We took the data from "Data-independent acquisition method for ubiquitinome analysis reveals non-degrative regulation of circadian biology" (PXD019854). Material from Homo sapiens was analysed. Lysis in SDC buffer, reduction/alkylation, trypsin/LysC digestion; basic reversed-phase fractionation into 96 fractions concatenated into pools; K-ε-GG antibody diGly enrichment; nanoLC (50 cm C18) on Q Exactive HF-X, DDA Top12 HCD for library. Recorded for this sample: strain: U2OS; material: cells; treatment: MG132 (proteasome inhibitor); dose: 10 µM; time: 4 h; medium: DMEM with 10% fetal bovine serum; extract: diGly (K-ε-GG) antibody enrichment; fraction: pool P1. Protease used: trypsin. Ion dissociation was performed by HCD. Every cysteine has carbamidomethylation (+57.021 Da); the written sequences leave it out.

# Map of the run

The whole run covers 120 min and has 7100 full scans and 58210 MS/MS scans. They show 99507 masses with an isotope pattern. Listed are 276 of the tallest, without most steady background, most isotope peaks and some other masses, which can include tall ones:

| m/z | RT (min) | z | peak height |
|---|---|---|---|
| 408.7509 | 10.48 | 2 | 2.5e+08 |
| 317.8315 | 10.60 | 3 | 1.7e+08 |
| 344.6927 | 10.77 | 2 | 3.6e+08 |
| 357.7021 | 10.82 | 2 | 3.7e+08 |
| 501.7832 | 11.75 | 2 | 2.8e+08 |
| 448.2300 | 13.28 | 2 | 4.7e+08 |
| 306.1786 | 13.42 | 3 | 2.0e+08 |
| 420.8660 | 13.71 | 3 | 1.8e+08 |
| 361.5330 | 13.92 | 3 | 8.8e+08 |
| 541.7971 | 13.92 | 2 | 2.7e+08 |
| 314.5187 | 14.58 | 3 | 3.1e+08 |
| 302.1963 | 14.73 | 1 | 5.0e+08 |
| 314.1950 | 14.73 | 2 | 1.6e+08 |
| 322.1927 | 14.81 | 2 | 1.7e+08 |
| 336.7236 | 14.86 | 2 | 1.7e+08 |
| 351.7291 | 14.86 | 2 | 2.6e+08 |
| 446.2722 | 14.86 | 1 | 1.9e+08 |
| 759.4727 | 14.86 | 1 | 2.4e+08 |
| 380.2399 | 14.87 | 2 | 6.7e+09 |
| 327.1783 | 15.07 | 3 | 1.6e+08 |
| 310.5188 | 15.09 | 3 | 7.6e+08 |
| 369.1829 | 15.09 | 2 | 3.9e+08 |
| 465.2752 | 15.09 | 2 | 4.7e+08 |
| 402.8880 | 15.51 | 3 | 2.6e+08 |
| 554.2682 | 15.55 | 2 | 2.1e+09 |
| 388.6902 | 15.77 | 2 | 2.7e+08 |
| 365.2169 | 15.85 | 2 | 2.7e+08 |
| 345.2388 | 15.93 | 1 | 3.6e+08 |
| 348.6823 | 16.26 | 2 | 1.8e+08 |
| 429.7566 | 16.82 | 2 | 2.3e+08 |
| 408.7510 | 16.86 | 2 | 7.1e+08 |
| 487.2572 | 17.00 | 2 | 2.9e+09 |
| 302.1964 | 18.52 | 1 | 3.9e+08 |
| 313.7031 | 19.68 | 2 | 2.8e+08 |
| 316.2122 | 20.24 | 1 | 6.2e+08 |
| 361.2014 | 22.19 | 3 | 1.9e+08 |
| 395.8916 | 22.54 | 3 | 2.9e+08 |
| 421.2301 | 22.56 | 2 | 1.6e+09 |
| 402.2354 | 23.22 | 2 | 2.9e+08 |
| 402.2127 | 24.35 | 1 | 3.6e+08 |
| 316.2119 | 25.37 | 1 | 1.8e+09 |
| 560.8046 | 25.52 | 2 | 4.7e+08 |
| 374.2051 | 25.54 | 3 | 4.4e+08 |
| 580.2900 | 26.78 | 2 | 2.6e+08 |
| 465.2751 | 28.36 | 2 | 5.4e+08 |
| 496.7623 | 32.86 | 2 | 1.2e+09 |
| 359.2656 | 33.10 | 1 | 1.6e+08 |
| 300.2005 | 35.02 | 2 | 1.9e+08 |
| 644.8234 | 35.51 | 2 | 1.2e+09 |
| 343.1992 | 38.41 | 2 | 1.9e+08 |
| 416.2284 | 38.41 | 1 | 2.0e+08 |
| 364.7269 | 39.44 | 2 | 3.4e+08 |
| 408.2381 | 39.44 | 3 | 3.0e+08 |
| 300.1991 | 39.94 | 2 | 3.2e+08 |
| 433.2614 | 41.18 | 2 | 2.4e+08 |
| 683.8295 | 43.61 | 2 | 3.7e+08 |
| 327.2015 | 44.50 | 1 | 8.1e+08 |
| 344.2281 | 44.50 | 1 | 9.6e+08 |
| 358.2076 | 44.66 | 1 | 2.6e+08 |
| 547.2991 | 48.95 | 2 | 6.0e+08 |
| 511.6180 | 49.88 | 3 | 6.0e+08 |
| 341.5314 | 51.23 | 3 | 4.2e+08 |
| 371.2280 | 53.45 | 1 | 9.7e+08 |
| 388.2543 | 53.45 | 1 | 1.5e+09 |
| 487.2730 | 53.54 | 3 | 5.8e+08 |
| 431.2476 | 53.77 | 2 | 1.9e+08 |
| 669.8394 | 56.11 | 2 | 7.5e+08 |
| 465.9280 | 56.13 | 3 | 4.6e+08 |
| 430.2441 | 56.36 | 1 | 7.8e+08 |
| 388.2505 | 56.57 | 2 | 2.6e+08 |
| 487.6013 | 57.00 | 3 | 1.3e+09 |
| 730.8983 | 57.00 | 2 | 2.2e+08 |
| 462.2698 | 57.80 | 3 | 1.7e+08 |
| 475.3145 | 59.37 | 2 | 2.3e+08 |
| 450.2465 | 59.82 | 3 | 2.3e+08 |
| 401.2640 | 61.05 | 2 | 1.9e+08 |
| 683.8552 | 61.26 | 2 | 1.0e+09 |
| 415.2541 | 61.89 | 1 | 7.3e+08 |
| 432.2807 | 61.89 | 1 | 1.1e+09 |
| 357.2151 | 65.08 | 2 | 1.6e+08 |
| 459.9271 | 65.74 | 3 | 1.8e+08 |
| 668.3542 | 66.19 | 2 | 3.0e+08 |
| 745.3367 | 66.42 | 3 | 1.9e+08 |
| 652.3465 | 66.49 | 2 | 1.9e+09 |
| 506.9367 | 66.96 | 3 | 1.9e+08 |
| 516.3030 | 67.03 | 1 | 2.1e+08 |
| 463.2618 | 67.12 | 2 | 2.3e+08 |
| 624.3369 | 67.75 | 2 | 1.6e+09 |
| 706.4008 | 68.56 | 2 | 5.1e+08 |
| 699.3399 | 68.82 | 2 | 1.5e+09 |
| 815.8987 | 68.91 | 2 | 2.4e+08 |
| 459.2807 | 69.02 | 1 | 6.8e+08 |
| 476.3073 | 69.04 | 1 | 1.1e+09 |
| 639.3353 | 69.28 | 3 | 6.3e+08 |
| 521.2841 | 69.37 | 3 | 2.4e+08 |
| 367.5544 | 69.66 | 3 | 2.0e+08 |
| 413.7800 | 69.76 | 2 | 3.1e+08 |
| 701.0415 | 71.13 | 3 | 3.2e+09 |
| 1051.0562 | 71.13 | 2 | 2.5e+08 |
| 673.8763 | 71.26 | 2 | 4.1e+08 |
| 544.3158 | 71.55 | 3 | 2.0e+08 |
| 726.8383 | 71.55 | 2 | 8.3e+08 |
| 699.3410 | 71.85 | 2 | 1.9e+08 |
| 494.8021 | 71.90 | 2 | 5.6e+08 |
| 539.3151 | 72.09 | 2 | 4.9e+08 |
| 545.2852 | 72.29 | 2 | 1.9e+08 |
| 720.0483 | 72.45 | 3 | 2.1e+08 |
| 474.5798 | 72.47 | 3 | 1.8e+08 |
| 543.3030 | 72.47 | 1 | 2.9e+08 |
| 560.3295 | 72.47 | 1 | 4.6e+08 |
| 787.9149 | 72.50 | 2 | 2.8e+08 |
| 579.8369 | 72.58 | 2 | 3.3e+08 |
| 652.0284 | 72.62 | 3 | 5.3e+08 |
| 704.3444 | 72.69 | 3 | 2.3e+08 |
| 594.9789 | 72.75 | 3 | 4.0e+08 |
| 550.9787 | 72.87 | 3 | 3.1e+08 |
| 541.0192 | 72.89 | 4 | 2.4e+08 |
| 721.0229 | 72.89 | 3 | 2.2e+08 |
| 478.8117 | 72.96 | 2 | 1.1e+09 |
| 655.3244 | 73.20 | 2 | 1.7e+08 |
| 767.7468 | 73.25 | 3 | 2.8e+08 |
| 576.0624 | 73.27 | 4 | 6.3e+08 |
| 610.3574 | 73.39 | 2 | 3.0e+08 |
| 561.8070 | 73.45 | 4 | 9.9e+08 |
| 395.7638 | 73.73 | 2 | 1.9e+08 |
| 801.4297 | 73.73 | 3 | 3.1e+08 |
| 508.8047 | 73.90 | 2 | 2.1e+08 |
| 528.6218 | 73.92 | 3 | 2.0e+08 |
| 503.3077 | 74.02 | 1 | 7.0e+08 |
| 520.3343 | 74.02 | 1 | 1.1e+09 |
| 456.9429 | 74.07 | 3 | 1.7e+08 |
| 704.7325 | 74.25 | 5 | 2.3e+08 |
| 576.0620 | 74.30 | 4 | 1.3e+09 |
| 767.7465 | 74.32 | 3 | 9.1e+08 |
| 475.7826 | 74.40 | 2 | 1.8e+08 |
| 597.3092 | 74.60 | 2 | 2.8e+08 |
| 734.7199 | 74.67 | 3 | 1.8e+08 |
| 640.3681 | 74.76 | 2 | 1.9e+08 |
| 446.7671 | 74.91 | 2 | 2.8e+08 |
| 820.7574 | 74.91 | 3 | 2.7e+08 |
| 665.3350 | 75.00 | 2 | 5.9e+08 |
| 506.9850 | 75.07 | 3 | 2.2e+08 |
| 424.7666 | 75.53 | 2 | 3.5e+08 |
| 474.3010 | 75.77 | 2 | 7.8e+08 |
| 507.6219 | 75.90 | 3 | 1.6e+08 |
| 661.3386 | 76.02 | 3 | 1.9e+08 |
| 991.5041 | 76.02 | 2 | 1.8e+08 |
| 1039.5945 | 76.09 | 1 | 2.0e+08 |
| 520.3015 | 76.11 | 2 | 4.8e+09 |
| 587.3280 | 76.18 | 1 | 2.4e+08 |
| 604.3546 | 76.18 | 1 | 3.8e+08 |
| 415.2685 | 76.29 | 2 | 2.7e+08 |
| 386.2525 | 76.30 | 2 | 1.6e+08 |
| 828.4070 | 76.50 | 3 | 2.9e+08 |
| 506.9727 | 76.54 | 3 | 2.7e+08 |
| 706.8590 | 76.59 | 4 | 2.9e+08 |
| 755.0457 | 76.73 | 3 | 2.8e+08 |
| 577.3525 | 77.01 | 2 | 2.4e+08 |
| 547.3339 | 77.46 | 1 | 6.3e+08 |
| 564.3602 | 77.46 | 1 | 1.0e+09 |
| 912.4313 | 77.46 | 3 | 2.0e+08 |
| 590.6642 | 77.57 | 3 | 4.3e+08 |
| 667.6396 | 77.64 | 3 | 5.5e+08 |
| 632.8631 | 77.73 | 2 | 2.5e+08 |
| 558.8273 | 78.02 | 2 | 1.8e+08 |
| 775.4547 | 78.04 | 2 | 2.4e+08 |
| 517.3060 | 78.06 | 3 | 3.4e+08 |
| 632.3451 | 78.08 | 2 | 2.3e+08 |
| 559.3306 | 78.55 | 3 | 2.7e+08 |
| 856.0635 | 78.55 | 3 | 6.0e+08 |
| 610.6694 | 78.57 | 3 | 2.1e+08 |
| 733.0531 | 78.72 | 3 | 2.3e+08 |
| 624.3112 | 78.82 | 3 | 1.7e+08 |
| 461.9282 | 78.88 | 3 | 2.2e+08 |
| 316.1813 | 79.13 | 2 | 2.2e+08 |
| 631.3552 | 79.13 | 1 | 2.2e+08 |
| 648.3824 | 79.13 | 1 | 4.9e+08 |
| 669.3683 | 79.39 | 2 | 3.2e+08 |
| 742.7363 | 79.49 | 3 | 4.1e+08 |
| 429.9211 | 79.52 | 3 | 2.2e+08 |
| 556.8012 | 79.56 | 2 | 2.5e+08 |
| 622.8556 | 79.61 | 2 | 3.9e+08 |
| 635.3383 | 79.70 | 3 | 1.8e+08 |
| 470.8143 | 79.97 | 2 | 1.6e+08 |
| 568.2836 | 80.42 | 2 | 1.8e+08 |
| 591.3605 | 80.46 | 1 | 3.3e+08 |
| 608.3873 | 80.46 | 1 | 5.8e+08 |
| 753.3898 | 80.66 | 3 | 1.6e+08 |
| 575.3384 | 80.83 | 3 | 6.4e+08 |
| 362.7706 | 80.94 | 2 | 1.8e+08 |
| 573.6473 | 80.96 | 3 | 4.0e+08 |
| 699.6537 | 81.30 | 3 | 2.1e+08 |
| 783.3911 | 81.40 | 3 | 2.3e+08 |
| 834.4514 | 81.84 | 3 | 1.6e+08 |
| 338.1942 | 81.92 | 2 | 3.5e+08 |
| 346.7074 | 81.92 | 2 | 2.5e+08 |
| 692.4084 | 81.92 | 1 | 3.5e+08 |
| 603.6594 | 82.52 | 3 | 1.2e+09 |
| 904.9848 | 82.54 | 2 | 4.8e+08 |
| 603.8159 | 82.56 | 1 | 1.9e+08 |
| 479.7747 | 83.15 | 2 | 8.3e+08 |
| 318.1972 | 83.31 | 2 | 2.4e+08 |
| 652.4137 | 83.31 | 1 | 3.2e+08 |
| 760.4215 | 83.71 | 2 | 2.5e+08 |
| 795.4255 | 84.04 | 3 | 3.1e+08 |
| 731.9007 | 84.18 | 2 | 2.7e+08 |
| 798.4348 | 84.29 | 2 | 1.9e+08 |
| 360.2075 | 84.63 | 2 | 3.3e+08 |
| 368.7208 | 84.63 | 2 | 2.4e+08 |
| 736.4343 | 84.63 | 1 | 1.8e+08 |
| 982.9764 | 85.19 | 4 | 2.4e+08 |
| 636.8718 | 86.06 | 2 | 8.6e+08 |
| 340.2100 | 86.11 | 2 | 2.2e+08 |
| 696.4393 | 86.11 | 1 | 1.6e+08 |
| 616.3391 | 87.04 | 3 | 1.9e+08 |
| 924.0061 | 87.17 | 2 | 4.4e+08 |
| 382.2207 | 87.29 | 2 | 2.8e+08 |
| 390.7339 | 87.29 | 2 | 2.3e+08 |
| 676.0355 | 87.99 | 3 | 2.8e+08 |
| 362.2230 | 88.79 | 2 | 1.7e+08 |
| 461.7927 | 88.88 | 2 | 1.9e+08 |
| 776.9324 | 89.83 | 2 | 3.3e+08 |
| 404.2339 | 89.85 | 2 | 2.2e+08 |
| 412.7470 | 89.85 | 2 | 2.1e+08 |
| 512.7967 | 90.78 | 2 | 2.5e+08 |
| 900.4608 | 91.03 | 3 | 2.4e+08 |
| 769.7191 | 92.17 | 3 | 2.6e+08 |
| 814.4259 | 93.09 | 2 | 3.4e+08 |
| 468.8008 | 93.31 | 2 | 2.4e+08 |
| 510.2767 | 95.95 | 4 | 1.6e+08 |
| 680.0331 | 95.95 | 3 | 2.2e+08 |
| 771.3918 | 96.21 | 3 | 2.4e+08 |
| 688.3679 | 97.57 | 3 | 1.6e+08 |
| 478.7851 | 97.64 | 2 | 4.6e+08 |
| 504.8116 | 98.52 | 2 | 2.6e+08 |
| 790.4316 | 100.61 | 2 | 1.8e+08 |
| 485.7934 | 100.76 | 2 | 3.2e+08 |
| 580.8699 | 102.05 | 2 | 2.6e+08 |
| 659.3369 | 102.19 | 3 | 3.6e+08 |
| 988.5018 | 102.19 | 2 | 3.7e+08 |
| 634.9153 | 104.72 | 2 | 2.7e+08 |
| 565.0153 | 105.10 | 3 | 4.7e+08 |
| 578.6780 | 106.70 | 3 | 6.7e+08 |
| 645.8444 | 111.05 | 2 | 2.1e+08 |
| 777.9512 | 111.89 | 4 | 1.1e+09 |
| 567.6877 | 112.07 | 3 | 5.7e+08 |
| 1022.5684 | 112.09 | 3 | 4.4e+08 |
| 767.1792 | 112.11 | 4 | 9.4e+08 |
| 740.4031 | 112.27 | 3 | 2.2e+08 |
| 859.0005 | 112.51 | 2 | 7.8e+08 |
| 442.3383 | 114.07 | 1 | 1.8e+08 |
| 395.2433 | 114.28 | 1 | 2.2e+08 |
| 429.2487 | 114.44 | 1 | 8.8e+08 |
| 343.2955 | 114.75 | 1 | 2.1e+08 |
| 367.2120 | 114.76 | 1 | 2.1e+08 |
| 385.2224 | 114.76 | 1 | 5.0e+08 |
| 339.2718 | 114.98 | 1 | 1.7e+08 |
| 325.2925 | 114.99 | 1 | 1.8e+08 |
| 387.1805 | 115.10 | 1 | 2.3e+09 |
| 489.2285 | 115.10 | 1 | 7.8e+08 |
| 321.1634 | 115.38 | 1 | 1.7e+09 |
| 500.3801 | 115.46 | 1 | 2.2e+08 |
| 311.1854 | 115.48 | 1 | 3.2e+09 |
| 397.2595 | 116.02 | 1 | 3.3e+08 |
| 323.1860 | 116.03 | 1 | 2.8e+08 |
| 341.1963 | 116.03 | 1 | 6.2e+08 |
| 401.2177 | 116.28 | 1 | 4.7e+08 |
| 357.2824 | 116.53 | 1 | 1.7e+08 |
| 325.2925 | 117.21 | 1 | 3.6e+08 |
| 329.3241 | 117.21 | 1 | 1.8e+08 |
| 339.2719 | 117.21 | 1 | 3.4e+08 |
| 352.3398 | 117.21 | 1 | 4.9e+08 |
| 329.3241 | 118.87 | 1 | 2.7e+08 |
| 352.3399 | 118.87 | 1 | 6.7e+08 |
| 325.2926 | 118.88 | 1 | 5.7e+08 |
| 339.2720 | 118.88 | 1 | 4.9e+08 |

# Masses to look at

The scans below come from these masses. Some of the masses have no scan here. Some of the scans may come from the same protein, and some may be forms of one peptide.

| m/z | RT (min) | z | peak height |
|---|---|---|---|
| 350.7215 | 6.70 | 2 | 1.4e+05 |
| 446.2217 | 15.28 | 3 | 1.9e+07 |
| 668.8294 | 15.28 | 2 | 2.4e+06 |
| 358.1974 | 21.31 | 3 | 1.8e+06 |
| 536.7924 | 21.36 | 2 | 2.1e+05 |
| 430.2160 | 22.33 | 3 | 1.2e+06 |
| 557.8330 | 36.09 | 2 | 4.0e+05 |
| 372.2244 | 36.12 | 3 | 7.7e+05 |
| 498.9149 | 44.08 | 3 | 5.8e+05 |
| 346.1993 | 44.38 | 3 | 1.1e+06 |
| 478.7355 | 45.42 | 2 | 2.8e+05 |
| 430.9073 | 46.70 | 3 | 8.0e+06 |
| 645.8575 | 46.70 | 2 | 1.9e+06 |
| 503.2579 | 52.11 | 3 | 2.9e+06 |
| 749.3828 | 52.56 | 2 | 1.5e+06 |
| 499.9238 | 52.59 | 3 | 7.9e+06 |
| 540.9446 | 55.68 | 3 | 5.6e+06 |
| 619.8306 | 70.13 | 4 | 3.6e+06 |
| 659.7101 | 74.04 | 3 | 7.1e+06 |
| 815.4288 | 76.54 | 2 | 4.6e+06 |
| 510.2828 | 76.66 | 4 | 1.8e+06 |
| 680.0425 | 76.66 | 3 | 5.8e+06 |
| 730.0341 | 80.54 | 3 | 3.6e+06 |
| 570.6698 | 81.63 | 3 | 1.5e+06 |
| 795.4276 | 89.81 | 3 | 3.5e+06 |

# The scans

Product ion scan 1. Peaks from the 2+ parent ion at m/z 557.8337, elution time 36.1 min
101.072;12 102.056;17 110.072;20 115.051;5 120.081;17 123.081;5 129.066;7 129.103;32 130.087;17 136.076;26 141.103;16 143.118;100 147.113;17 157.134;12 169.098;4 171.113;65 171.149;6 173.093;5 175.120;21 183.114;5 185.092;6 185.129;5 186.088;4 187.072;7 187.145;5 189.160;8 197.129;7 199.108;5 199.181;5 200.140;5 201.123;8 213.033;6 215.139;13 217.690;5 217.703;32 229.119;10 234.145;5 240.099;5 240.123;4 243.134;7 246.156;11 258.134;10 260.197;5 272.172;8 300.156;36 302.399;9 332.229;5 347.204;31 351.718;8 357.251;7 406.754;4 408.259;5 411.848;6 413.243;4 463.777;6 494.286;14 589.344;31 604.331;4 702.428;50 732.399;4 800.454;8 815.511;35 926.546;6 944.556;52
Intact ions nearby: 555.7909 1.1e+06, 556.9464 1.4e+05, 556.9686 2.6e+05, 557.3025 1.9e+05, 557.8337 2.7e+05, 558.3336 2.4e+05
Peak assignments: 175.120 -> y1; 246.156 -> y2; 347.204 -> y3; 589.344 -> y4; 702.428 -> y5; 351.718 -> y5^2+; 815.511 -> y6; 408.259 -> y6^2+; 944.556 -> y7; 171.113 -> b2; 300.156 -> b3; 413.243 -> b4; 926.546 -> y7-H2O; 463.777 -> y7-H2O^2+; 143.118 -> a2; 173.093 -> internal TA; 201.123 -> internal VE-CO; 215.139 -> internal EI-CO; 229.119 -> internal VE; 243.134 -> internal EI; 102.056 -> imm E
Proposed sequence: AVEILK[+114.0429]TAR - near certain, 99%

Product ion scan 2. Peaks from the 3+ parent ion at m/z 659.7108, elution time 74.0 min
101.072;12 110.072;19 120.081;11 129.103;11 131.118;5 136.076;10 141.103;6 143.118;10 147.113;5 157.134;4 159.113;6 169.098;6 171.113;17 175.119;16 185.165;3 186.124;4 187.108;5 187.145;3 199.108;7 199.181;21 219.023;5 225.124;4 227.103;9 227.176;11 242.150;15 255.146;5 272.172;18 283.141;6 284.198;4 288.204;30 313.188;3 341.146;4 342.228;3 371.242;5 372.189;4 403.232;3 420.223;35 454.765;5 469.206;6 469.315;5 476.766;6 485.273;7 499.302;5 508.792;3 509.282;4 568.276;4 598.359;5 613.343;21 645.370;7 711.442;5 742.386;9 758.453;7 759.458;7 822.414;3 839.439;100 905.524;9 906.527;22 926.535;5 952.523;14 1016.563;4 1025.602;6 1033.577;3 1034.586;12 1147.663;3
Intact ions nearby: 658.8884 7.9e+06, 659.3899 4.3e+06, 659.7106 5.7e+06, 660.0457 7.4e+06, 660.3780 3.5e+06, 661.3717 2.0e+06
Peak assignments: 175.119 -> y1; 272.172 -> y2; 371.242 -> y3; 186.124 -> y3^2+; 499.302 -> y4; 613.343 -> y5; 742.386 -> y6; 839.439 -> y7; 420.223 -> y7^2+; 952.523 -> y8; 476.766 -> y8^2+; 227.176 -> b2; 469.315 -> b3; 598.359 -> b4; 711.442 -> b5; 926.535 -> b7; 1025.602 -> b8; 255.146 -> y2-NH3; 822.414 -> y7-NH3; 1033.577 -> y9-H2O; 454.765 -> b7-H2O^2+; 199.181 -> a2; 159.113 -> internal SV-CO; 169.098 -> internal SV-H2O; 187.108 -> internal SV; 199.108 -> internal PE-CO; 227.103 -> internal PE; 242.150 -> internal IQ; 341.146 -> internal PEN; 372.189 -> internal K[+114.0429]E; 469.206 -> internal PENQ; 485.273 -> internal LK[+114.0429]E; 568.276 -> internal PENQV; 101.072 -> imm Q
Proposed sequence: LLK[+114.0429]EIQSVLPENQVPR - near certain, 99%

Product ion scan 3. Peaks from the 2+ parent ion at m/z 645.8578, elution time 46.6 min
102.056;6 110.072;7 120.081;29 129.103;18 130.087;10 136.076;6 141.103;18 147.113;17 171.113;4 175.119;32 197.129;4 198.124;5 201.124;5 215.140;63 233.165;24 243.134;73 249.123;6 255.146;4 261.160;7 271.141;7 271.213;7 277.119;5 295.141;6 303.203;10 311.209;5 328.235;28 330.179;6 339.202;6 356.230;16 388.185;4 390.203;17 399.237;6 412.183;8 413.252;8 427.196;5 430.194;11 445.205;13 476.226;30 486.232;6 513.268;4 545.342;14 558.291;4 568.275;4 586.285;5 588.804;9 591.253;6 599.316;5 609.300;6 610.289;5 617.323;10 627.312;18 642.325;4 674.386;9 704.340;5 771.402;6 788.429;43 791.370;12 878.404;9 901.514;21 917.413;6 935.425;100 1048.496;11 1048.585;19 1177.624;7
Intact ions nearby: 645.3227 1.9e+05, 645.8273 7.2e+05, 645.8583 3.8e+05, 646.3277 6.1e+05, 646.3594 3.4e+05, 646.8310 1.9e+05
Peak assignments: 147.113 -> y1; 303.203 -> y3; 545.342 -> y4; 674.386 -> y5; 788.429 -> y6; 901.514 -> y7; 1048.585 -> y8; 1177.624 -> y9; 243.134 -> b2; 390.203 -> b3; 129.103 -> y1-H2O; 130.087 -> y1-NH3; 771.402 -> y6-NH3; 599.316 -> b5-H2O; 215.140 -> a2; 399.237 -> internal K[+114.0429]GV; 486.232 -> internal NEK[+114.0429]; 102.056 -> imm E; 120.081 -> imm F
Proposed sequence: IEFINEK[+114.0429]GVK - near certain, 99%

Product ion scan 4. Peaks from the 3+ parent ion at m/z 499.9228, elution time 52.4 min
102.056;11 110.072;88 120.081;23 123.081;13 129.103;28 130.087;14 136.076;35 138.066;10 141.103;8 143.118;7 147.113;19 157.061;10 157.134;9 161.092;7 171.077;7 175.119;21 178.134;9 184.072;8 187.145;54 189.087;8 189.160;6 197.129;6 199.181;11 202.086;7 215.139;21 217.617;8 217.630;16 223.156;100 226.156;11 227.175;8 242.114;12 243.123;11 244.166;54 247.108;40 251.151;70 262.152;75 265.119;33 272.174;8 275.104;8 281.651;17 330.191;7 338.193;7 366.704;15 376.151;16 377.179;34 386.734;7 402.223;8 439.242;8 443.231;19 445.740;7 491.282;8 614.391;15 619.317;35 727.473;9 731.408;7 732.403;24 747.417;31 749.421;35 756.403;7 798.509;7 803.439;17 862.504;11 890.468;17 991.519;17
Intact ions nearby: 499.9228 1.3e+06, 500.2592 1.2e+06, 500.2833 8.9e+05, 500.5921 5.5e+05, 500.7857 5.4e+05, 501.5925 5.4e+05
Peak assignments: 175.119 -> y1; 262.152 -> y2; 377.179 -> y3; 619.317 -> y4; 732.403 -> y5; 366.704 -> y5^2+; 803.439 -> y6; 402.223 -> y6^2+; 890.468 -> y7; 445.740 -> y7^2+; 991.519 -> y8; 275.104 -> b2-H2O; 376.151 -> b3-H2O; 102.056 -> a1; 265.119 -> a2; 136.076 -> imm Y
Proposed sequence: EYTLTSALK[+114.0429]DSR - near certain, 99%

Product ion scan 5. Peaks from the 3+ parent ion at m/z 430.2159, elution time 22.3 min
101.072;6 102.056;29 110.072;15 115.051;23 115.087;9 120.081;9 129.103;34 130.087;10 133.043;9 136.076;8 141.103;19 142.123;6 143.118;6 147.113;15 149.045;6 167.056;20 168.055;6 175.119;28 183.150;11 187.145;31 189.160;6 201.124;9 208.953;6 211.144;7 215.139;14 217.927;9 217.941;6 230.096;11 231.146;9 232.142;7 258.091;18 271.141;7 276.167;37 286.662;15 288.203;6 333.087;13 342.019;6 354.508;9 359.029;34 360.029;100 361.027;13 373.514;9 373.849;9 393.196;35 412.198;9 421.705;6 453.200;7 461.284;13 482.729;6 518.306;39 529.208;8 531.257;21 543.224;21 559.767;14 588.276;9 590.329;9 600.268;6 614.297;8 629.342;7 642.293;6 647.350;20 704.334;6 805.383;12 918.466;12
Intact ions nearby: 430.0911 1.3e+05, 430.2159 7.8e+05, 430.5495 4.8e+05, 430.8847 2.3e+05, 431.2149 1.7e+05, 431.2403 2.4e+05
Peak assignments: 175.119 -> y1; 276.167 -> y2; 518.306 -> y3; 647.350 -> y4; 918.466 -> y7; 588.276 -> y9^2+; 211.144 -> b2; 543.224 -> b5; 642.293 -> b6; 629.342 -> y4-H2O; 183.150 -> a2; 614.297 -> a6; 333.087 -> internal CGD; 529.208 -> internal PCGDV; 102.056 -> imm E; 133.043 -> imm C(cam)
Proposed sequence: LPCGDVEK[+114.0429]TR - near certain, 99%

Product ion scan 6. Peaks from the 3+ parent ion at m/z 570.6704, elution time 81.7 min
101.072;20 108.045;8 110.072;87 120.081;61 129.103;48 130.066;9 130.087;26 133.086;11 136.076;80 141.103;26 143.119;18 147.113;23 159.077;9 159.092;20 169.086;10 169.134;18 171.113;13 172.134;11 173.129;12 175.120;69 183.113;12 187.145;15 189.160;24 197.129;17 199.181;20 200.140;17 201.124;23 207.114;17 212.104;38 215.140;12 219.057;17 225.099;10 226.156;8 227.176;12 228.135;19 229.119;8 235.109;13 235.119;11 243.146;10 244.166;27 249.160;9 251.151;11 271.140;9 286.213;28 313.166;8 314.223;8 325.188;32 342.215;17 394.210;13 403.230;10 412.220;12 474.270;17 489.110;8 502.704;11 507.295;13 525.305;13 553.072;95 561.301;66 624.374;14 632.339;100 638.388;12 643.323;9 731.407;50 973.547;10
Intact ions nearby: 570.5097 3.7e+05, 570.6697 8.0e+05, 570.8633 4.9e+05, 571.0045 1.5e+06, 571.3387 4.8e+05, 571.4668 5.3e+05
Peak assignments: 175.120 -> y1; 403.230 -> y3; 474.270 -> y4; 561.301 -> y5; 632.339 -> y6; 731.407 -> y7; 973.547 -> y8; 197.129 -> b2; 624.374 -> b6; 169.134 -> a2; 325.188 -> internal PNL; 412.220 -> internal PNLS; 525.305 -> internal PNLSL; 638.388 -> internal PNLSLI
Proposed sequence: VPNLSLIK[+114.0429]VASALDR - near certain, 99%

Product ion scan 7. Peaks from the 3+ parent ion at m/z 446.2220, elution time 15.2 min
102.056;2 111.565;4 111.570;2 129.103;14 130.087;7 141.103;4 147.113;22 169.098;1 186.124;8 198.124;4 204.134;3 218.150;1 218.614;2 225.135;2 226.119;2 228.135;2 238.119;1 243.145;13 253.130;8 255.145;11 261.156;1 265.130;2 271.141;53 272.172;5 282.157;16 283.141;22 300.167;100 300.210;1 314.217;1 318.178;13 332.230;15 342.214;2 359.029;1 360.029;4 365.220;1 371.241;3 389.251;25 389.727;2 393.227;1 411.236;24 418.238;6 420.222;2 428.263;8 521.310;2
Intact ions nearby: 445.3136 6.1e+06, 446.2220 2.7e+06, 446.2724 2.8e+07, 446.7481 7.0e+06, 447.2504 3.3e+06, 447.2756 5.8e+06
Peak assignments: 147.113 -> y1; 420.222 -> y6^2+; 129.103 -> y1-H2O; 130.087 -> y1-NH3; 255.145 -> y3-NH3^2+; 102.056 -> imm E
Proposed sequence: [+42.0106]-AEPSAPESK[+114.0429]HK - toss-up, 45%

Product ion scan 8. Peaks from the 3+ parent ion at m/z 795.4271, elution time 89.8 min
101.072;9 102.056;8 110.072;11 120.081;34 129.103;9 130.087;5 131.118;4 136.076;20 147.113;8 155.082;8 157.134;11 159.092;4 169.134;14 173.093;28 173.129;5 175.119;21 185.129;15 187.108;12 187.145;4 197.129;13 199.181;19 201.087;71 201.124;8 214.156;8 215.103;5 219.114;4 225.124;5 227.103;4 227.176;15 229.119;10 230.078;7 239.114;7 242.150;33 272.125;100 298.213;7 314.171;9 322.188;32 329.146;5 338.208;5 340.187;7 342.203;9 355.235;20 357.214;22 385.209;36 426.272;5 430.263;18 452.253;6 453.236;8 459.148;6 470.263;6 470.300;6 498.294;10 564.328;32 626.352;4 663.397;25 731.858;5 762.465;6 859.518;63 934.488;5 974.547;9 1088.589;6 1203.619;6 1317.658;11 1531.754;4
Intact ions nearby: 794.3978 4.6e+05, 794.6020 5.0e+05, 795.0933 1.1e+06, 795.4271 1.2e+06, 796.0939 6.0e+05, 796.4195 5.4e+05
Peak assignments: 175.119 -> y1; 322.188 -> y2; 564.328 -> y3; 663.397 -> y4; 762.465 -> y5; 859.518 -> y6; 430.263 -> y6^2+; 974.547 -> y7; 1088.589 -> y8; 1203.619 -> y9; 1317.658 -> y10; 1531.754 -> y12; 201.087 -> b2; 272.125 -> b3; 385.209 -> b4; 498.294 -> b5; 626.352 -> b6; 934.488 -> y15-H2O^2+; 173.093 -> a2; 357.214 -> a4; 470.300 -> a5; 157.134 -> internal AL-CO; 169.134 -> internal PV-CO; 185.129 -> internal AL; 187.108 -> internal DV-CO; 197.129 -> internal PV; 199.181 -> internal LI-CO; 201.124 -> internal LD-CO; 214.156 -> internal IQ-CO; 215.103 -> internal DV; 227.176 -> internal LI; 229.119 -> internal LD; 230.078 -> internal ND; 242.150 -> internal IQ; 298.213 -> internal ALI; 314.171 -> internal EAL; 329.146 -> internal DVN; 342.203 -> internal LLD; 355.235 -> internal LIQ; 426.272 -> internal ALIQ; 459.148 -> internal NDND; 470.263 -> internal QLLD; 101.072 -> imm Q; 102.056 -> imm E; 120.081 -> imm F
Proposed sequence: AEALIQLLDVNDNDPVVK[+114.0429]FR via the M+1 peak - near certain, 99%

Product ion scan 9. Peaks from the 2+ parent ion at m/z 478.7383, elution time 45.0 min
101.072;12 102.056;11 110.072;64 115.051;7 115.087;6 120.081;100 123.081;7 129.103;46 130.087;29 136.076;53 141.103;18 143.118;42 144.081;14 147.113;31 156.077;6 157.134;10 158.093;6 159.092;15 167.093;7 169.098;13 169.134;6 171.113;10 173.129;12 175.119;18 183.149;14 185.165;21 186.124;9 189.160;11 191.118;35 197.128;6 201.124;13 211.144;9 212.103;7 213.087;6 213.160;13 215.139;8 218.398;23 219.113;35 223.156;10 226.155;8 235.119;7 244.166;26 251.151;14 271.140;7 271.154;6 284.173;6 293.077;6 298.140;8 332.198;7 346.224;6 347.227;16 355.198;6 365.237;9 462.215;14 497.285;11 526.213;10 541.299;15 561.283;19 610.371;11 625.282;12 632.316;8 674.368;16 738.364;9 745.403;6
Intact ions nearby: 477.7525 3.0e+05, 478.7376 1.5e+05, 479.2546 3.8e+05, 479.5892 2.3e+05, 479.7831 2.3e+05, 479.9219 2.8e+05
Peak assignments: 175.119 -> y1; 526.213 -> y4; 625.282 -> y5; 738.364 -> y6; 219.113 -> b2; 332.198 -> b3; 158.093 -> y1-NH3; 462.215 -> y4-CH4SO; 561.283 -> y5-CH4SO; 674.368 -> y6-CH4SO; 745.403 -> y7-CH4SO; 191.118 -> a2; 120.081 -> imm F
Proposed sequence: FAIVM[+15.9949]M[+15.9949]GR - near certain, 99%

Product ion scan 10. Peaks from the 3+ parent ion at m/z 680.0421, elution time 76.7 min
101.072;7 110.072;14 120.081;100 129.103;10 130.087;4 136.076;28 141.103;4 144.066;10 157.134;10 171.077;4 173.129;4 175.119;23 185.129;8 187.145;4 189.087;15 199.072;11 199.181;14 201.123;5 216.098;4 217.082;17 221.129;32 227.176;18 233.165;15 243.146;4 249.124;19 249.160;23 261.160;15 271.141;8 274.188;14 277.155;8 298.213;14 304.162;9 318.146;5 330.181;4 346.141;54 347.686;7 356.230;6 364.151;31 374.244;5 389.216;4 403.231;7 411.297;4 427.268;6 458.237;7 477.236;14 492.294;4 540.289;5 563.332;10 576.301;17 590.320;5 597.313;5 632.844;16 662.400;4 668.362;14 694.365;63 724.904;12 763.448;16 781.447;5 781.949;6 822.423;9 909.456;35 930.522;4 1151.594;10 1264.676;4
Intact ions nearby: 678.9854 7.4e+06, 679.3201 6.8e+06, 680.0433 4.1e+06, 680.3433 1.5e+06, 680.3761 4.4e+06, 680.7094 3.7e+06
Peak assignments: 175.119 -> y1; 304.162 -> y2; 403.231 -> y3; 540.289 -> y4; 597.313 -> y5; 694.365 -> y6; 347.686 -> y6^2+; 822.423 -> y7; 909.456 -> y8; 1151.594 -> y9; 576.301 -> y9^2+; 1264.676 -> y10; 632.844 -> y10^2+; 668.362 -> y11^2+; 724.904 -> y12^2+; 781.447 -> y13^2+; 217.082 -> b2; 364.151 -> b3; 477.236 -> b4; 590.320 -> b5; 199.072 -> b2-H2O; 346.141 -> b3-H2O; 189.087 -> a2; 157.134 -> internal LA-CO; 185.129 -> internal LA; 199.181 -> internal LL-CO; 216.098 -> internal SQ; 221.129 -> internal TF-CO; 227.176 -> internal LL; 233.165 -> internal FL-CO; 249.124 -> internal TF; 261.160 -> internal FL; 298.213 -> internal LLA; 330.181 -> internal K[+114.0429]S; 356.230 -> internal IK[+114.0429]; 374.244 -> internal FLL; 411.297 -> internal LLLA; 427.268 -> internal AIK[+114.0429]; 458.237 -> internal K[+114.0429]SQ; 101.072 -> imm Q; 110.072 -> imm H; 120.081 -> imm F; 781.949 -> y13^2+ isotope
Proposed sequence: DTFLLLAIK[+114.0429]SQPGHVER - near certain, 99%

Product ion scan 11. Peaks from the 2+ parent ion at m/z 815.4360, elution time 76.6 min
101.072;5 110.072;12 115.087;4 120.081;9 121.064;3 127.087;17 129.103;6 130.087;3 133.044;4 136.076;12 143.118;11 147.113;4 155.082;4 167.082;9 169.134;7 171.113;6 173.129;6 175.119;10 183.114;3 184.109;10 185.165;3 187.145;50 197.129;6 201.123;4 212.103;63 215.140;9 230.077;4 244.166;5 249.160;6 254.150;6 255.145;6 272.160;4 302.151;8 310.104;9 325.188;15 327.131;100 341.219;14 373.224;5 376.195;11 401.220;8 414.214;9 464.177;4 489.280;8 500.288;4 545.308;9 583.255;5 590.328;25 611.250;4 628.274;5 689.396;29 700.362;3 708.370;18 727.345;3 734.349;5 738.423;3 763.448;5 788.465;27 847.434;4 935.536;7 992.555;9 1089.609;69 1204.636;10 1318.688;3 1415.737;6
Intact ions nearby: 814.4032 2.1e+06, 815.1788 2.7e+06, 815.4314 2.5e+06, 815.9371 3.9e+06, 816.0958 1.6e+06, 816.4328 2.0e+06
Peak assignments: 175.119 -> y1; 376.195 -> y3; 489.280 -> y4; 590.328 -> y5; 689.396 -> y6; 788.465 -> y7; 935.536 -> y8; 992.555 -> y9; 1089.609 -> y10; 545.308 -> y10^2+; 1204.636 -> y11; 1318.688 -> y12; 1415.737 -> y13; 708.370 -> y13^2+; 215.140 -> b2; 197.129 -> b2-H2O; 187.145 -> a2; 127.087 -> internal PG-CO; 155.082 -> internal PG; 173.129 -> internal VT-CO; 183.114 -> internal VT-H2O; 184.109 -> internal PN-CO; 201.123 -> internal VT; 212.103 -> internal PN; 230.077 -> internal ND; 302.151 -> internal PGF; 325.188 -> internal IPN; 327.131 -> internal PND; 401.220 -> internal PGFV; 500.288 -> internal PGFVV; 628.274 -> internal PNDPGF; 120.081 -> imm F
Proposed sequence: TIPNDPGFVVTLSNR - near certain, 99%

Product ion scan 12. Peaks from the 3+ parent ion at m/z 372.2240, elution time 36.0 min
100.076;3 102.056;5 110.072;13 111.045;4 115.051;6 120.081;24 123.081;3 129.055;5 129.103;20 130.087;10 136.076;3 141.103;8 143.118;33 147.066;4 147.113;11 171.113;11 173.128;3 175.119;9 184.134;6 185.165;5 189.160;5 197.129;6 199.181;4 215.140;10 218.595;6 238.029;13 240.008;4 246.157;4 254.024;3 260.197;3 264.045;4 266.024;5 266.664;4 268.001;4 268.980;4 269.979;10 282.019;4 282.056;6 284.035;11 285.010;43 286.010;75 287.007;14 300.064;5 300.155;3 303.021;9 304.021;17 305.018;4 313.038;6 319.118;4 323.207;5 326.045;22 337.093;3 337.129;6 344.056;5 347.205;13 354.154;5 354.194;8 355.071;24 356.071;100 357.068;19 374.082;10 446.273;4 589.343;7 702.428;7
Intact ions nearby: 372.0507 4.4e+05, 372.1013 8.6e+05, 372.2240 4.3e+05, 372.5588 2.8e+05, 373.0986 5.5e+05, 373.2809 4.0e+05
Same neutral mass as scan 1, in a different charge state and at about the same time. Recurring here: scan 1's b2, b3, y1, y2, y3, y4 and y5.
Peak assignments: 175.119 -> y1; 246.157 -> y2; 347.205 -> y3; 589.343 -> y4; 702.428 -> y5; 171.113 -> b2; 300.155 -> b3; 143.118 -> a2; 102.056 -> imm E
Proposed sequence: AVEILK[+114.0429]TAR - very likely, 90%

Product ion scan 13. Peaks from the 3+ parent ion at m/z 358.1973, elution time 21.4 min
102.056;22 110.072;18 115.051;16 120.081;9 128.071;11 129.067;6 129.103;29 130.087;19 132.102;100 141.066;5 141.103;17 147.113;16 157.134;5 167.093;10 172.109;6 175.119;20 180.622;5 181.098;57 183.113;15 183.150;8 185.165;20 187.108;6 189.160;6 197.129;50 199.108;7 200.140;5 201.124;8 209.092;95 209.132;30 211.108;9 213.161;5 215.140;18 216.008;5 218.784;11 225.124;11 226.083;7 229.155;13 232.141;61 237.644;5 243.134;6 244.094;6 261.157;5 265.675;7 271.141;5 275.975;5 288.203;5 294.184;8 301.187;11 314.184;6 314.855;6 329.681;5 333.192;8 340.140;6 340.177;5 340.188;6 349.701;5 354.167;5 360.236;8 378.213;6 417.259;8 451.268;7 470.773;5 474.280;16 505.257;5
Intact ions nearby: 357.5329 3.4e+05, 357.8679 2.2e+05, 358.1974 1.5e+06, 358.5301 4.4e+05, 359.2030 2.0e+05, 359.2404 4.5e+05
Peak assignments: 175.119 -> y1; 232.141 -> y2; 474.280 -> y3; 237.644 -> y3^2+; 294.184 -> y4^2+; 243.134 -> b2; 225.124 -> b2-H2O; 354.167 -> b3-H2O; 102.056 -> a1; 215.140 -> a2
Proposed sequence: ELENLK[+114.0429]GR - near certain, 99%

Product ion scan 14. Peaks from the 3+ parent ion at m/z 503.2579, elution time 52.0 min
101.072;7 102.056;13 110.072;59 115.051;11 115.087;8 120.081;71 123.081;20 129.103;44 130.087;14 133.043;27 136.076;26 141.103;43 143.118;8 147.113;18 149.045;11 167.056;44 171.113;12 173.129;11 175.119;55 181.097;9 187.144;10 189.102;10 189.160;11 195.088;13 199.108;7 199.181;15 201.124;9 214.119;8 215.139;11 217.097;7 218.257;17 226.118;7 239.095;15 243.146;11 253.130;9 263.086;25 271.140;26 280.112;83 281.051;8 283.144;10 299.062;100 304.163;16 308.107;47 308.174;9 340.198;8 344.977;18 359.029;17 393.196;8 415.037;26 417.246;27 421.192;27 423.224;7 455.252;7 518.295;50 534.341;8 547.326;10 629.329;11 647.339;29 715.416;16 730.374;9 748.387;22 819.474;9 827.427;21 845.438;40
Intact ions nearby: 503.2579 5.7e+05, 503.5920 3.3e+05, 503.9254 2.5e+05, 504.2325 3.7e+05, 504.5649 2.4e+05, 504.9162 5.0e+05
Peak assignments: 175.119 -> y1; 304.163 -> y2; 417.246 -> y3; 518.295 -> y4; 647.339 -> y5; 748.387 -> y6; 845.438 -> y7; 423.224 -> y7^2+; 308.107 -> b2; 421.192 -> b3; 629.329 -> y5-H2O; 730.374 -> y6-H2O; 827.427 -> y7-H2O; 133.043 -> a1; 280.112 -> a2; 393.196 -> a3; 171.113 -> internal PT-CO; 181.097 -> internal PT-H2O; 187.144 -> internal TL-CO; 199.108 -> internal PT; 215.139 -> internal TL; 340.198 -> internal K[+114.0429]P; 102.056 -> imm E; 120.081 -> imm F
Proposed sequence: CFIK[+114.0429]PTETLER - near certain, 99%

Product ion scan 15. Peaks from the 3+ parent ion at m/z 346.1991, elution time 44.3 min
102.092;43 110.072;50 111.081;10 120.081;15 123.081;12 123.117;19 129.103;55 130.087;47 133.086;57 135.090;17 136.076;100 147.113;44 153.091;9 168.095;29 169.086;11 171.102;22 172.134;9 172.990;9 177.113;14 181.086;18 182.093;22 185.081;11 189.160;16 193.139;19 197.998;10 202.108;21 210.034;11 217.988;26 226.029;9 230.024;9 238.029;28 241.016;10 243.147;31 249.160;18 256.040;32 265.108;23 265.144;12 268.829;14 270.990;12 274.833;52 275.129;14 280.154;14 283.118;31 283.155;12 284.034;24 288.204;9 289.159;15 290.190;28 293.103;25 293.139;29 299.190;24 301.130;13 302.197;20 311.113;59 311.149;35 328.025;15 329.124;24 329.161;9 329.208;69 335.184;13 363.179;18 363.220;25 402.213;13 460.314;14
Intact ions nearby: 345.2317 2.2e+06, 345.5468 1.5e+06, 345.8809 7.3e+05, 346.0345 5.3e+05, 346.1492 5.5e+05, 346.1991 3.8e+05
Peak assignments: 147.113 -> y1; 460.314 -> y4; 299.190 -> y5^2+; 129.103 -> y1-H2O; 130.087 -> y1-NH3; 290.190 -> y5-H2O^2+; 249.160 -> a2; 110.072 -> imm H; 136.076 -> imm Y
Proposed sequence: YLYHVLTK - toss-up, 45%

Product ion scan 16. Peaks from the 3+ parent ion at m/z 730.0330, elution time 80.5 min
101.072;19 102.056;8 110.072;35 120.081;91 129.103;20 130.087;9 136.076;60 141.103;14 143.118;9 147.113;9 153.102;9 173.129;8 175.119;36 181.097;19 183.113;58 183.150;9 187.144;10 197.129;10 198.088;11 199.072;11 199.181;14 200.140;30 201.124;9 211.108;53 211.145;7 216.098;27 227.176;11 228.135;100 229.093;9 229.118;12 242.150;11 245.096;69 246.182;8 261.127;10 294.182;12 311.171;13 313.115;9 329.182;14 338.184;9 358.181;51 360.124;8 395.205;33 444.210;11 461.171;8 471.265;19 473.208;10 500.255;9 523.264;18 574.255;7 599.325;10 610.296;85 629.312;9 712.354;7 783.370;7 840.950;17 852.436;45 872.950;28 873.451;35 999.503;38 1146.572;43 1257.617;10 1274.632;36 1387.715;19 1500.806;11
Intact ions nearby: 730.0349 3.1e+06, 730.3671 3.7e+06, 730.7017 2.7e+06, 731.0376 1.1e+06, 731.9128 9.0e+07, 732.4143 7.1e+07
Peak assignments: 175.119 -> y1; 338.184 -> y2; 395.205 -> y3; 523.264 -> y4; 610.296 -> y5; 852.436 -> y6; 999.503 -> y7; 500.255 -> y7^2+; 1146.572 -> y8; 1274.632 -> y9; 1387.715 -> y10; 1500.806 -> y11; 872.950 -> y13^2+; 228.135 -> b2; 329.182 -> b3; 444.210 -> b4; 629.312 -> y9-NH3^2+; 840.950 -> y13-CH4SO^2+; 211.108 -> b2-NH3; 311.171 -> b3-H2O; 783.370 -> b7-H2O; 200.140 -> a2; 198.088 -> internal NT-H2O; 199.181 -> internal LL-CO; 216.098 -> internal NT; 227.176 -> internal LL; 242.150 -> internal LQ; 245.096 -> internal PM[+15.9949]; 261.127 -> internal M[+15.9949]L; 358.181 -> internal PM[+15.9949]L; 360.124 -> internal DPM[+15.9949]; 461.171 -> internal TDPM[+15.9949]; 471.265 -> internal PM[+15.9949]LL; 473.208 -> internal DPM[+15.9949]L; 599.325 -> internal PM[+15.9949]LLQ; 101.072 -> imm Q; 120.081 -> imm F; 136.076 -> imm Y; 873.451 -> y13^2+ isotope
Proposed sequence: LNTDPM[+15.9949]LLQFFK[+114.0429]SQGYR - near certain, 99%

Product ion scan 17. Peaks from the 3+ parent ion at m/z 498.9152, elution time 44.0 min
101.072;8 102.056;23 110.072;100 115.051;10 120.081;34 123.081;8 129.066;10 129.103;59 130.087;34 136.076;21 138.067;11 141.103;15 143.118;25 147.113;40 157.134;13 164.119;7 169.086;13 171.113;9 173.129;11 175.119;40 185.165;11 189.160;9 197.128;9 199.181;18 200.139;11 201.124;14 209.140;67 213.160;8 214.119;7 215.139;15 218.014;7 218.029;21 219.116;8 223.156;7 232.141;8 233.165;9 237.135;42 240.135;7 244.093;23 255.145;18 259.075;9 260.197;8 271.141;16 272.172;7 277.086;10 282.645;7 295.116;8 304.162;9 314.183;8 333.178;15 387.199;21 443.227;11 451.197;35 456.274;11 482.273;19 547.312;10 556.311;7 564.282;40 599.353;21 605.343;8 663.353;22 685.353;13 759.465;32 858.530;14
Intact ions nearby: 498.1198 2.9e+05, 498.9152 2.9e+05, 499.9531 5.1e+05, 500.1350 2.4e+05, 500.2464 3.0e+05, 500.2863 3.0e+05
Peak assignments: 175.119 -> y1; 304.162 -> y2; 451.197 -> y3; 564.282 -> y4; 282.645 -> y4^2+; 663.353 -> y5; 314.183 -> b2; 443.227 -> b3; 556.311 -> b4; 685.353 -> b5; 387.199 -> y3-CH4SO; 599.353 -> y5-CH4SO; 102.056 -> imm E
Proposed sequence: AK[+114.0429]EIEM[+15.9949]VIM[+15.9949]ER - near certain, 99%
Apparently also in the isolation window: HVLVTLGEK/2 at m/z 498.30, with 147.113 -> y1; 237.135 -> b2; 333.178 -> y3; 547.312 -> y5; 759.465 -> y7; 858.530 -> y8

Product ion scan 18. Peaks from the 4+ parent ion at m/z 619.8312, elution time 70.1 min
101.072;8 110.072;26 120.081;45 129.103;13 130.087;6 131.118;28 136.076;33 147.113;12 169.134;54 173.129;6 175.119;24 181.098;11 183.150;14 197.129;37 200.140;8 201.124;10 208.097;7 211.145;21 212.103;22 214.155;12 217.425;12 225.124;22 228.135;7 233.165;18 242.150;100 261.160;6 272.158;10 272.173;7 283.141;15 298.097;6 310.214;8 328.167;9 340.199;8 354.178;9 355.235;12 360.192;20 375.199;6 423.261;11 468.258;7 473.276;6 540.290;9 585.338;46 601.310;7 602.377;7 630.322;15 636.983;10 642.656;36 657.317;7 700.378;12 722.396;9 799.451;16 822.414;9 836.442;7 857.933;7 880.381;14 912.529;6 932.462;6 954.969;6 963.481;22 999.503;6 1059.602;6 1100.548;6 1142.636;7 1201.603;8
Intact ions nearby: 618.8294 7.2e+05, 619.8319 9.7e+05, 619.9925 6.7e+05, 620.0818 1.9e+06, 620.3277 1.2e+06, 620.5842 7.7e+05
Peak assignments: 175.119 -> y1; 375.199 -> y3; 585.338 -> y5; 722.396 -> y6; 836.442 -> y7; 999.503 -> y8; 1100.548 -> y9; 1201.603 -> y10; 822.414 -> y13^2+; 857.933 -> y14^2+; 963.481 -> y16^2+; 642.656 -> y16^3+; 242.150 -> b2; 355.235 -> b3; 954.969 -> y16-NH3^2+; 225.124 -> b2-NH3; 214.155 -> a2; 169.134 -> internal PV-CO; 183.150 -> internal LP-CO; 197.129 -> internal PV; 211.145 -> internal LP; 212.103 -> internal PN; 283.141 -> internal PNA; 310.214 -> internal LPV; 354.178 -> internal PNAA; 101.072 -> imm Q; 110.072 -> imm H; 136.076 -> imm Y
Proposed sequence: IQLPVPNAAEK[+114.0429]TTYNHPLAER - near certain, 99%

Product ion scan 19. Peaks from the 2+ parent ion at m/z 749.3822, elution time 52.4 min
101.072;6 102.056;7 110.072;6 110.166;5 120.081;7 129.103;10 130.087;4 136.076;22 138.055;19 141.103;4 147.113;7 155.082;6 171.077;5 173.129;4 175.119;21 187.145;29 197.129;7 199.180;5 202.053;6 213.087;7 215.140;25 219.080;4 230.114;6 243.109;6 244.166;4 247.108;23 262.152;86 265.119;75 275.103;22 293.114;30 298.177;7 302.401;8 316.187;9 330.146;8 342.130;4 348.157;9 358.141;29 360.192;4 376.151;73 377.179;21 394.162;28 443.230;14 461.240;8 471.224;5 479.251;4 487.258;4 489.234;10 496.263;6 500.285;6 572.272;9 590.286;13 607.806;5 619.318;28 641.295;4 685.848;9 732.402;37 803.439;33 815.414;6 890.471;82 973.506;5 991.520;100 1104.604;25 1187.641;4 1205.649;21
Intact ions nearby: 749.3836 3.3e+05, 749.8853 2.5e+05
Same neutral mass as scan 4, in a different charge state and at about the same time. Recurring here: scan 4's y1, y2, y3, y4, y5, y6, y7 and y8.
Peak assignments: 175.119 -> y1; 262.152 -> y2; 377.179 -> y3; 619.318 -> y4; 732.402 -> y5; 803.439 -> y6; 890.471 -> y7; 991.520 -> y8; 496.263 -> y8^2+; 1104.604 -> y9; 1205.649 -> y10; 293.114 -> b2; 394.162 -> b3; 973.506 -> y8-H2O; 487.258 -> y8-H2O^2+; 1187.641 -> y10-H2O; 275.103 -> b2-H2O; 376.151 -> b3-H2O; 489.234 -> b4-H2O; 590.286 -> b5-H2O; 102.056 -> a1; 265.119 -> a2; 187.145 -> internal TL-CO; 197.129 -> internal TL-H2O; 215.140 -> internal TL; 298.177 -> internal TLT-H2O; 316.187 -> internal TLT; 479.251 -> internal YTLT; 136.076 -> imm Y
Proposed sequence: EYTLTSALK[+114.0429]DSR - near certain, 99%

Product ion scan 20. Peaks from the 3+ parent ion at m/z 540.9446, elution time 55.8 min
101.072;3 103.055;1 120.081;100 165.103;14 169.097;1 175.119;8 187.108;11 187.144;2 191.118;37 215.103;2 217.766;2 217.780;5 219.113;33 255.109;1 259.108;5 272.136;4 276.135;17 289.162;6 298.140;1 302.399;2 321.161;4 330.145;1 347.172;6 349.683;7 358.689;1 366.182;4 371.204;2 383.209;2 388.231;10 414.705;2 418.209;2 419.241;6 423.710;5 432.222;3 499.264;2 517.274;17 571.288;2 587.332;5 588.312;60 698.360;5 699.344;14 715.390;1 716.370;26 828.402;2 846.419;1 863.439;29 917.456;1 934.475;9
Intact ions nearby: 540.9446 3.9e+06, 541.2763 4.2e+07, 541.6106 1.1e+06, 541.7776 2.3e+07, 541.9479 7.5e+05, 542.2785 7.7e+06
Peak assignments: nothing assigned
Proposed sequence: none found
Some peaks fit a peptide that may have been co-isolated: FAFQAEVNR/2 at m/z 541.28, with 175.119 -> y1; 219.113 -> b2; 289.162 -> y2; 366.182 -> b3; 388.231 -> y3; 517.274 -> y4; 588.312 -> y5; 716.370 -> y6; 863.439 -> y7; 934.475 -> y8

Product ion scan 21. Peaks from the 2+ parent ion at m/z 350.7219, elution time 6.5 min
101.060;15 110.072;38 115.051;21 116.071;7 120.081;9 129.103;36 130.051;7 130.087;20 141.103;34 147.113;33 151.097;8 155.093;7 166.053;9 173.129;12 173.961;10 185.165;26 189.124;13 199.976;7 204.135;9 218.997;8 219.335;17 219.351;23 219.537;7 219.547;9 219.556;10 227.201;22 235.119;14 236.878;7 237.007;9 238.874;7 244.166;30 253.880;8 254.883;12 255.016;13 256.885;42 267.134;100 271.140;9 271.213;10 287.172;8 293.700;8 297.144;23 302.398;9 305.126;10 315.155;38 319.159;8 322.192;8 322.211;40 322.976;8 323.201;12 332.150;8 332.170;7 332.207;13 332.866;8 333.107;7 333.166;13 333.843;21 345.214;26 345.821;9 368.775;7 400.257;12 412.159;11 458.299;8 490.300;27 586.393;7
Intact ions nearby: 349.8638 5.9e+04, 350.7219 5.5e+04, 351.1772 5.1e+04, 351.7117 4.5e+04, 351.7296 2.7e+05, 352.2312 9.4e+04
Peak assignments: nothing assigned
Proposed sequence: not identified

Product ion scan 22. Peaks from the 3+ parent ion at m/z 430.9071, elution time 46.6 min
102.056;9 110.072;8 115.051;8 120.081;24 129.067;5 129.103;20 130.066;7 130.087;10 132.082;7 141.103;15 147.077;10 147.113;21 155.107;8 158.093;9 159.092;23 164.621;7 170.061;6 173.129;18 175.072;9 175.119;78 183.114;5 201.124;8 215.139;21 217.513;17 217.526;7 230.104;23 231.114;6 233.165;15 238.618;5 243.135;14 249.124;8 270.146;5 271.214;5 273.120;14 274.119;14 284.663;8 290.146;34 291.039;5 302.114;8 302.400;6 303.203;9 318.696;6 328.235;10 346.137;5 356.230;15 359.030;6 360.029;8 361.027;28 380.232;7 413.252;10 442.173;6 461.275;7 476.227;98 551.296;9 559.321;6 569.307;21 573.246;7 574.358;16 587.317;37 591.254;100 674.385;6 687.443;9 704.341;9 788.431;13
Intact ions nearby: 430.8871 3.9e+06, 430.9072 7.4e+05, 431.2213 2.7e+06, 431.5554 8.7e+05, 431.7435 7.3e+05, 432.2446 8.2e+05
Same neutral mass as scan 3, at another charge and at about the same time. Shared peaks include that scan's b2, y1, y3, y5 and y6.
Peak assignments: 147.113 -> y1; 303.203 -> y3; 674.385 -> y5; 788.431 -> y6; 243.135 -> b2; 129.103 -> y1-H2O; 130.087 -> y1-NH3; 215.139 -> a2; 102.056 -> imm E; 120.081 -> imm F
Proposed sequence: IEFINEK[+114.0429]GVK - very likely, 90%

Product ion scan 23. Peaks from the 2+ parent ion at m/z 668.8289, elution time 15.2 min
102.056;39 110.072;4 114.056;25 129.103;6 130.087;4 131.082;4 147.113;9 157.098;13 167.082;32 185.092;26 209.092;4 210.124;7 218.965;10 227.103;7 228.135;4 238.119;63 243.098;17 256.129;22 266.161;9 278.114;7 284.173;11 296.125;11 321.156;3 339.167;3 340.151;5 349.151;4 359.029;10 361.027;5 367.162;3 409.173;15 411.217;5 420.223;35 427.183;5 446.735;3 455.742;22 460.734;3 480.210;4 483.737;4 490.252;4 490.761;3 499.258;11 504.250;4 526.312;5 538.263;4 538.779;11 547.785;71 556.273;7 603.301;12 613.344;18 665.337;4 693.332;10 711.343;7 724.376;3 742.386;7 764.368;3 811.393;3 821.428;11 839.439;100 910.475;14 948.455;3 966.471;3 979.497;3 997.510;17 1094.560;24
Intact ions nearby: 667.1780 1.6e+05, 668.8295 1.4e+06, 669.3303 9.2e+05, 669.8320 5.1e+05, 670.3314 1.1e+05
Peak assignments: 147.113 -> y1; 284.173 -> y2; 526.312 -> y3; 613.344 -> y4; 742.386 -> y5; 839.439 -> y6; 420.223 -> y6^2+; 910.475 -> y7; 455.742 -> y7^2+; 997.510 -> y8; 499.258 -> y8^2+; 1094.560 -> y9; 547.785 -> y9^2+; 114.056 -> b1; 243.098 -> b2; 340.151 -> b3; 427.183 -> b4; 129.103 -> y1-H2O; 130.087 -> y1-NH3; 266.161 -> y2-H2O; 724.376 -> y5-H2O; 821.428 -> y6-H2O; 411.217 -> y6-H2O^2+; 446.735 -> y7-H2O^2+; 979.497 -> y8-H2O; 490.252 -> y8-H2O^2+; 538.779 -> y9-H2O^2+; 603.301 -> y10-H2O^2+; 409.173 -> b4-H2O; 480.210 -> b5-H2O; 157.098 -> internal PS-CO; 167.082 -> internal PS-H2O; 185.092 -> internal PS; 209.092 -> internal EP-H2O; 227.103 -> internal EP; 238.119 -> internal PSA-H2O; 256.129 -> internal PSA; 556.273 -> internal PESK[+114.0429]; 693.332 -> internal PESK[+114.0429]H; 102.056 -> imm E; 110.072 -> imm H
Proposed sequence: [+42.0106]-AEPSAPESK[+114.0429]HK - near certain, 99%

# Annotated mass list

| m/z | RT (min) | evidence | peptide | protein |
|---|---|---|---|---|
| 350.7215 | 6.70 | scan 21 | unassigned | - |
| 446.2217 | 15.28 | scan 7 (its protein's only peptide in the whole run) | [+42.0106]-AEPSAPESK[+114.0429]HK (only a guess) | STT3B, if the peptide is right (rests on one peptide) |
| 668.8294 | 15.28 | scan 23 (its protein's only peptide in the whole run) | [+42.0106]-AEPSAPESK[+114.0429]HK | STT3B (rests on one peptide) |
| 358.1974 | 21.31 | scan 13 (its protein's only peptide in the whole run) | ELENLK[+114.0429]GR | ZNF106 (rests on one peptide) |
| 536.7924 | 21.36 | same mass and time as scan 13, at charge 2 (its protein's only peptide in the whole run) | ELENLK[+114.0429]GR | ZNF106 (rests on one peptide) |
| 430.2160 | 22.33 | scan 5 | LPCGDVEK[+114.0429]TR | CLEC16A |
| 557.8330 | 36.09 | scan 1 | AVEILK[+114.0429]TAR | PDZD11 |
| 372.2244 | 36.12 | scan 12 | AVEILK[+114.0429]TAR | PDZD11 |
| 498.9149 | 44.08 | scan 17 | AK[+114.0429]EIEM[+15.9949]VIM[+15.9949]ER | a variant or close relative of CLEC16A |
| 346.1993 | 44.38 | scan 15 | YLYHVLTK (only a guess) | CLEC16A (or a close relative), if the peptide is right |
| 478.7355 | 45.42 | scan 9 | FAIVM[+15.9949]M[+15.9949]GR | USP7 |
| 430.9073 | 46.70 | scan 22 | IEFINEK[+114.0429]GVK | AMMECR1L |
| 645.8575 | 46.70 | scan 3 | IEFINEK[+114.0429]GVK | AMMECR1L |
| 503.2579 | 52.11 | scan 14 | CFIK[+114.0429]PTETLER | CLEC16A |
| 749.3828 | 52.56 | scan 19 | EYTLTSALK[+114.0429]DSR | AMMECR1L (or a close relative) |
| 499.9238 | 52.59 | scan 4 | EYTLTSALK[+114.0429]DSR | AMMECR1L (or a close relative) |
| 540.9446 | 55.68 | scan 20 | unassigned | - |
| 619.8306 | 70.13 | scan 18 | IQLPVPNAAEK[+114.0429]TTYNHPLAER | CLEC16A |
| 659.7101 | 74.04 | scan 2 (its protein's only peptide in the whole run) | LLK[+114.0429]EIQSVLPENQVPR | CYP24A1 (rests on one peptide) |
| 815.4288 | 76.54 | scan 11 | TIPNDPGFVVTLSNR | USP7 |
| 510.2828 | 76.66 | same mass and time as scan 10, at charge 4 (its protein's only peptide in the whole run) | DTFLLLAIK[+114.0429]SQPGHVER | B3GNT4 (rests on one peptide) |
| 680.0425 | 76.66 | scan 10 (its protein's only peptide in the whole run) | DTFLLLAIK[+114.0429]SQPGHVER | B3GNT4 (rests on one peptide) |
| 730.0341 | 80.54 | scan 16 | LNTDPM[+15.9949]LLQFFK[+114.0429]SQGYR | USP7 |
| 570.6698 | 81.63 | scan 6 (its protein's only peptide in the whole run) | VPNLSLIK[+114.0429]VASALDR | FAT4 (rests on one peptide) |
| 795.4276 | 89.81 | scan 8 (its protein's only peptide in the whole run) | AEALIQLLDVNDNDPVVK[+114.0429]FR via the M+1 peak | FAT4 (rests on one peptide) |

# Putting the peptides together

- Scans 3, 4, 19 and 22: 2 peptides of AMMECR1-like protein (AMMECR1L, Q6DCA0). These scans cover residues 168-179 and 219-228 of its 310 residues. 1 of the peptides could also come from a close relative.
- Scans 5, 14, 17 and 18: 4 peptides of Protein CLEC16A (CLEC16A, Q2KHT3) or of its close relatives. Scan 15 may belong here too.
- Scans 6 and 8: 2 peptides of Protocadherin Fat 4 (FAT4, Q6V0I7). These scans cover residues 337-356 and 414-428 of its 4981 residues.
- Scans 9, 11 and 16: 3 peptides of Ubiquitin carboxyl-terminal hydrolase 7 (USP7, Q93009). These scans cover residues 802-816, 830-846 and 1040-1047 of its 1102 residues.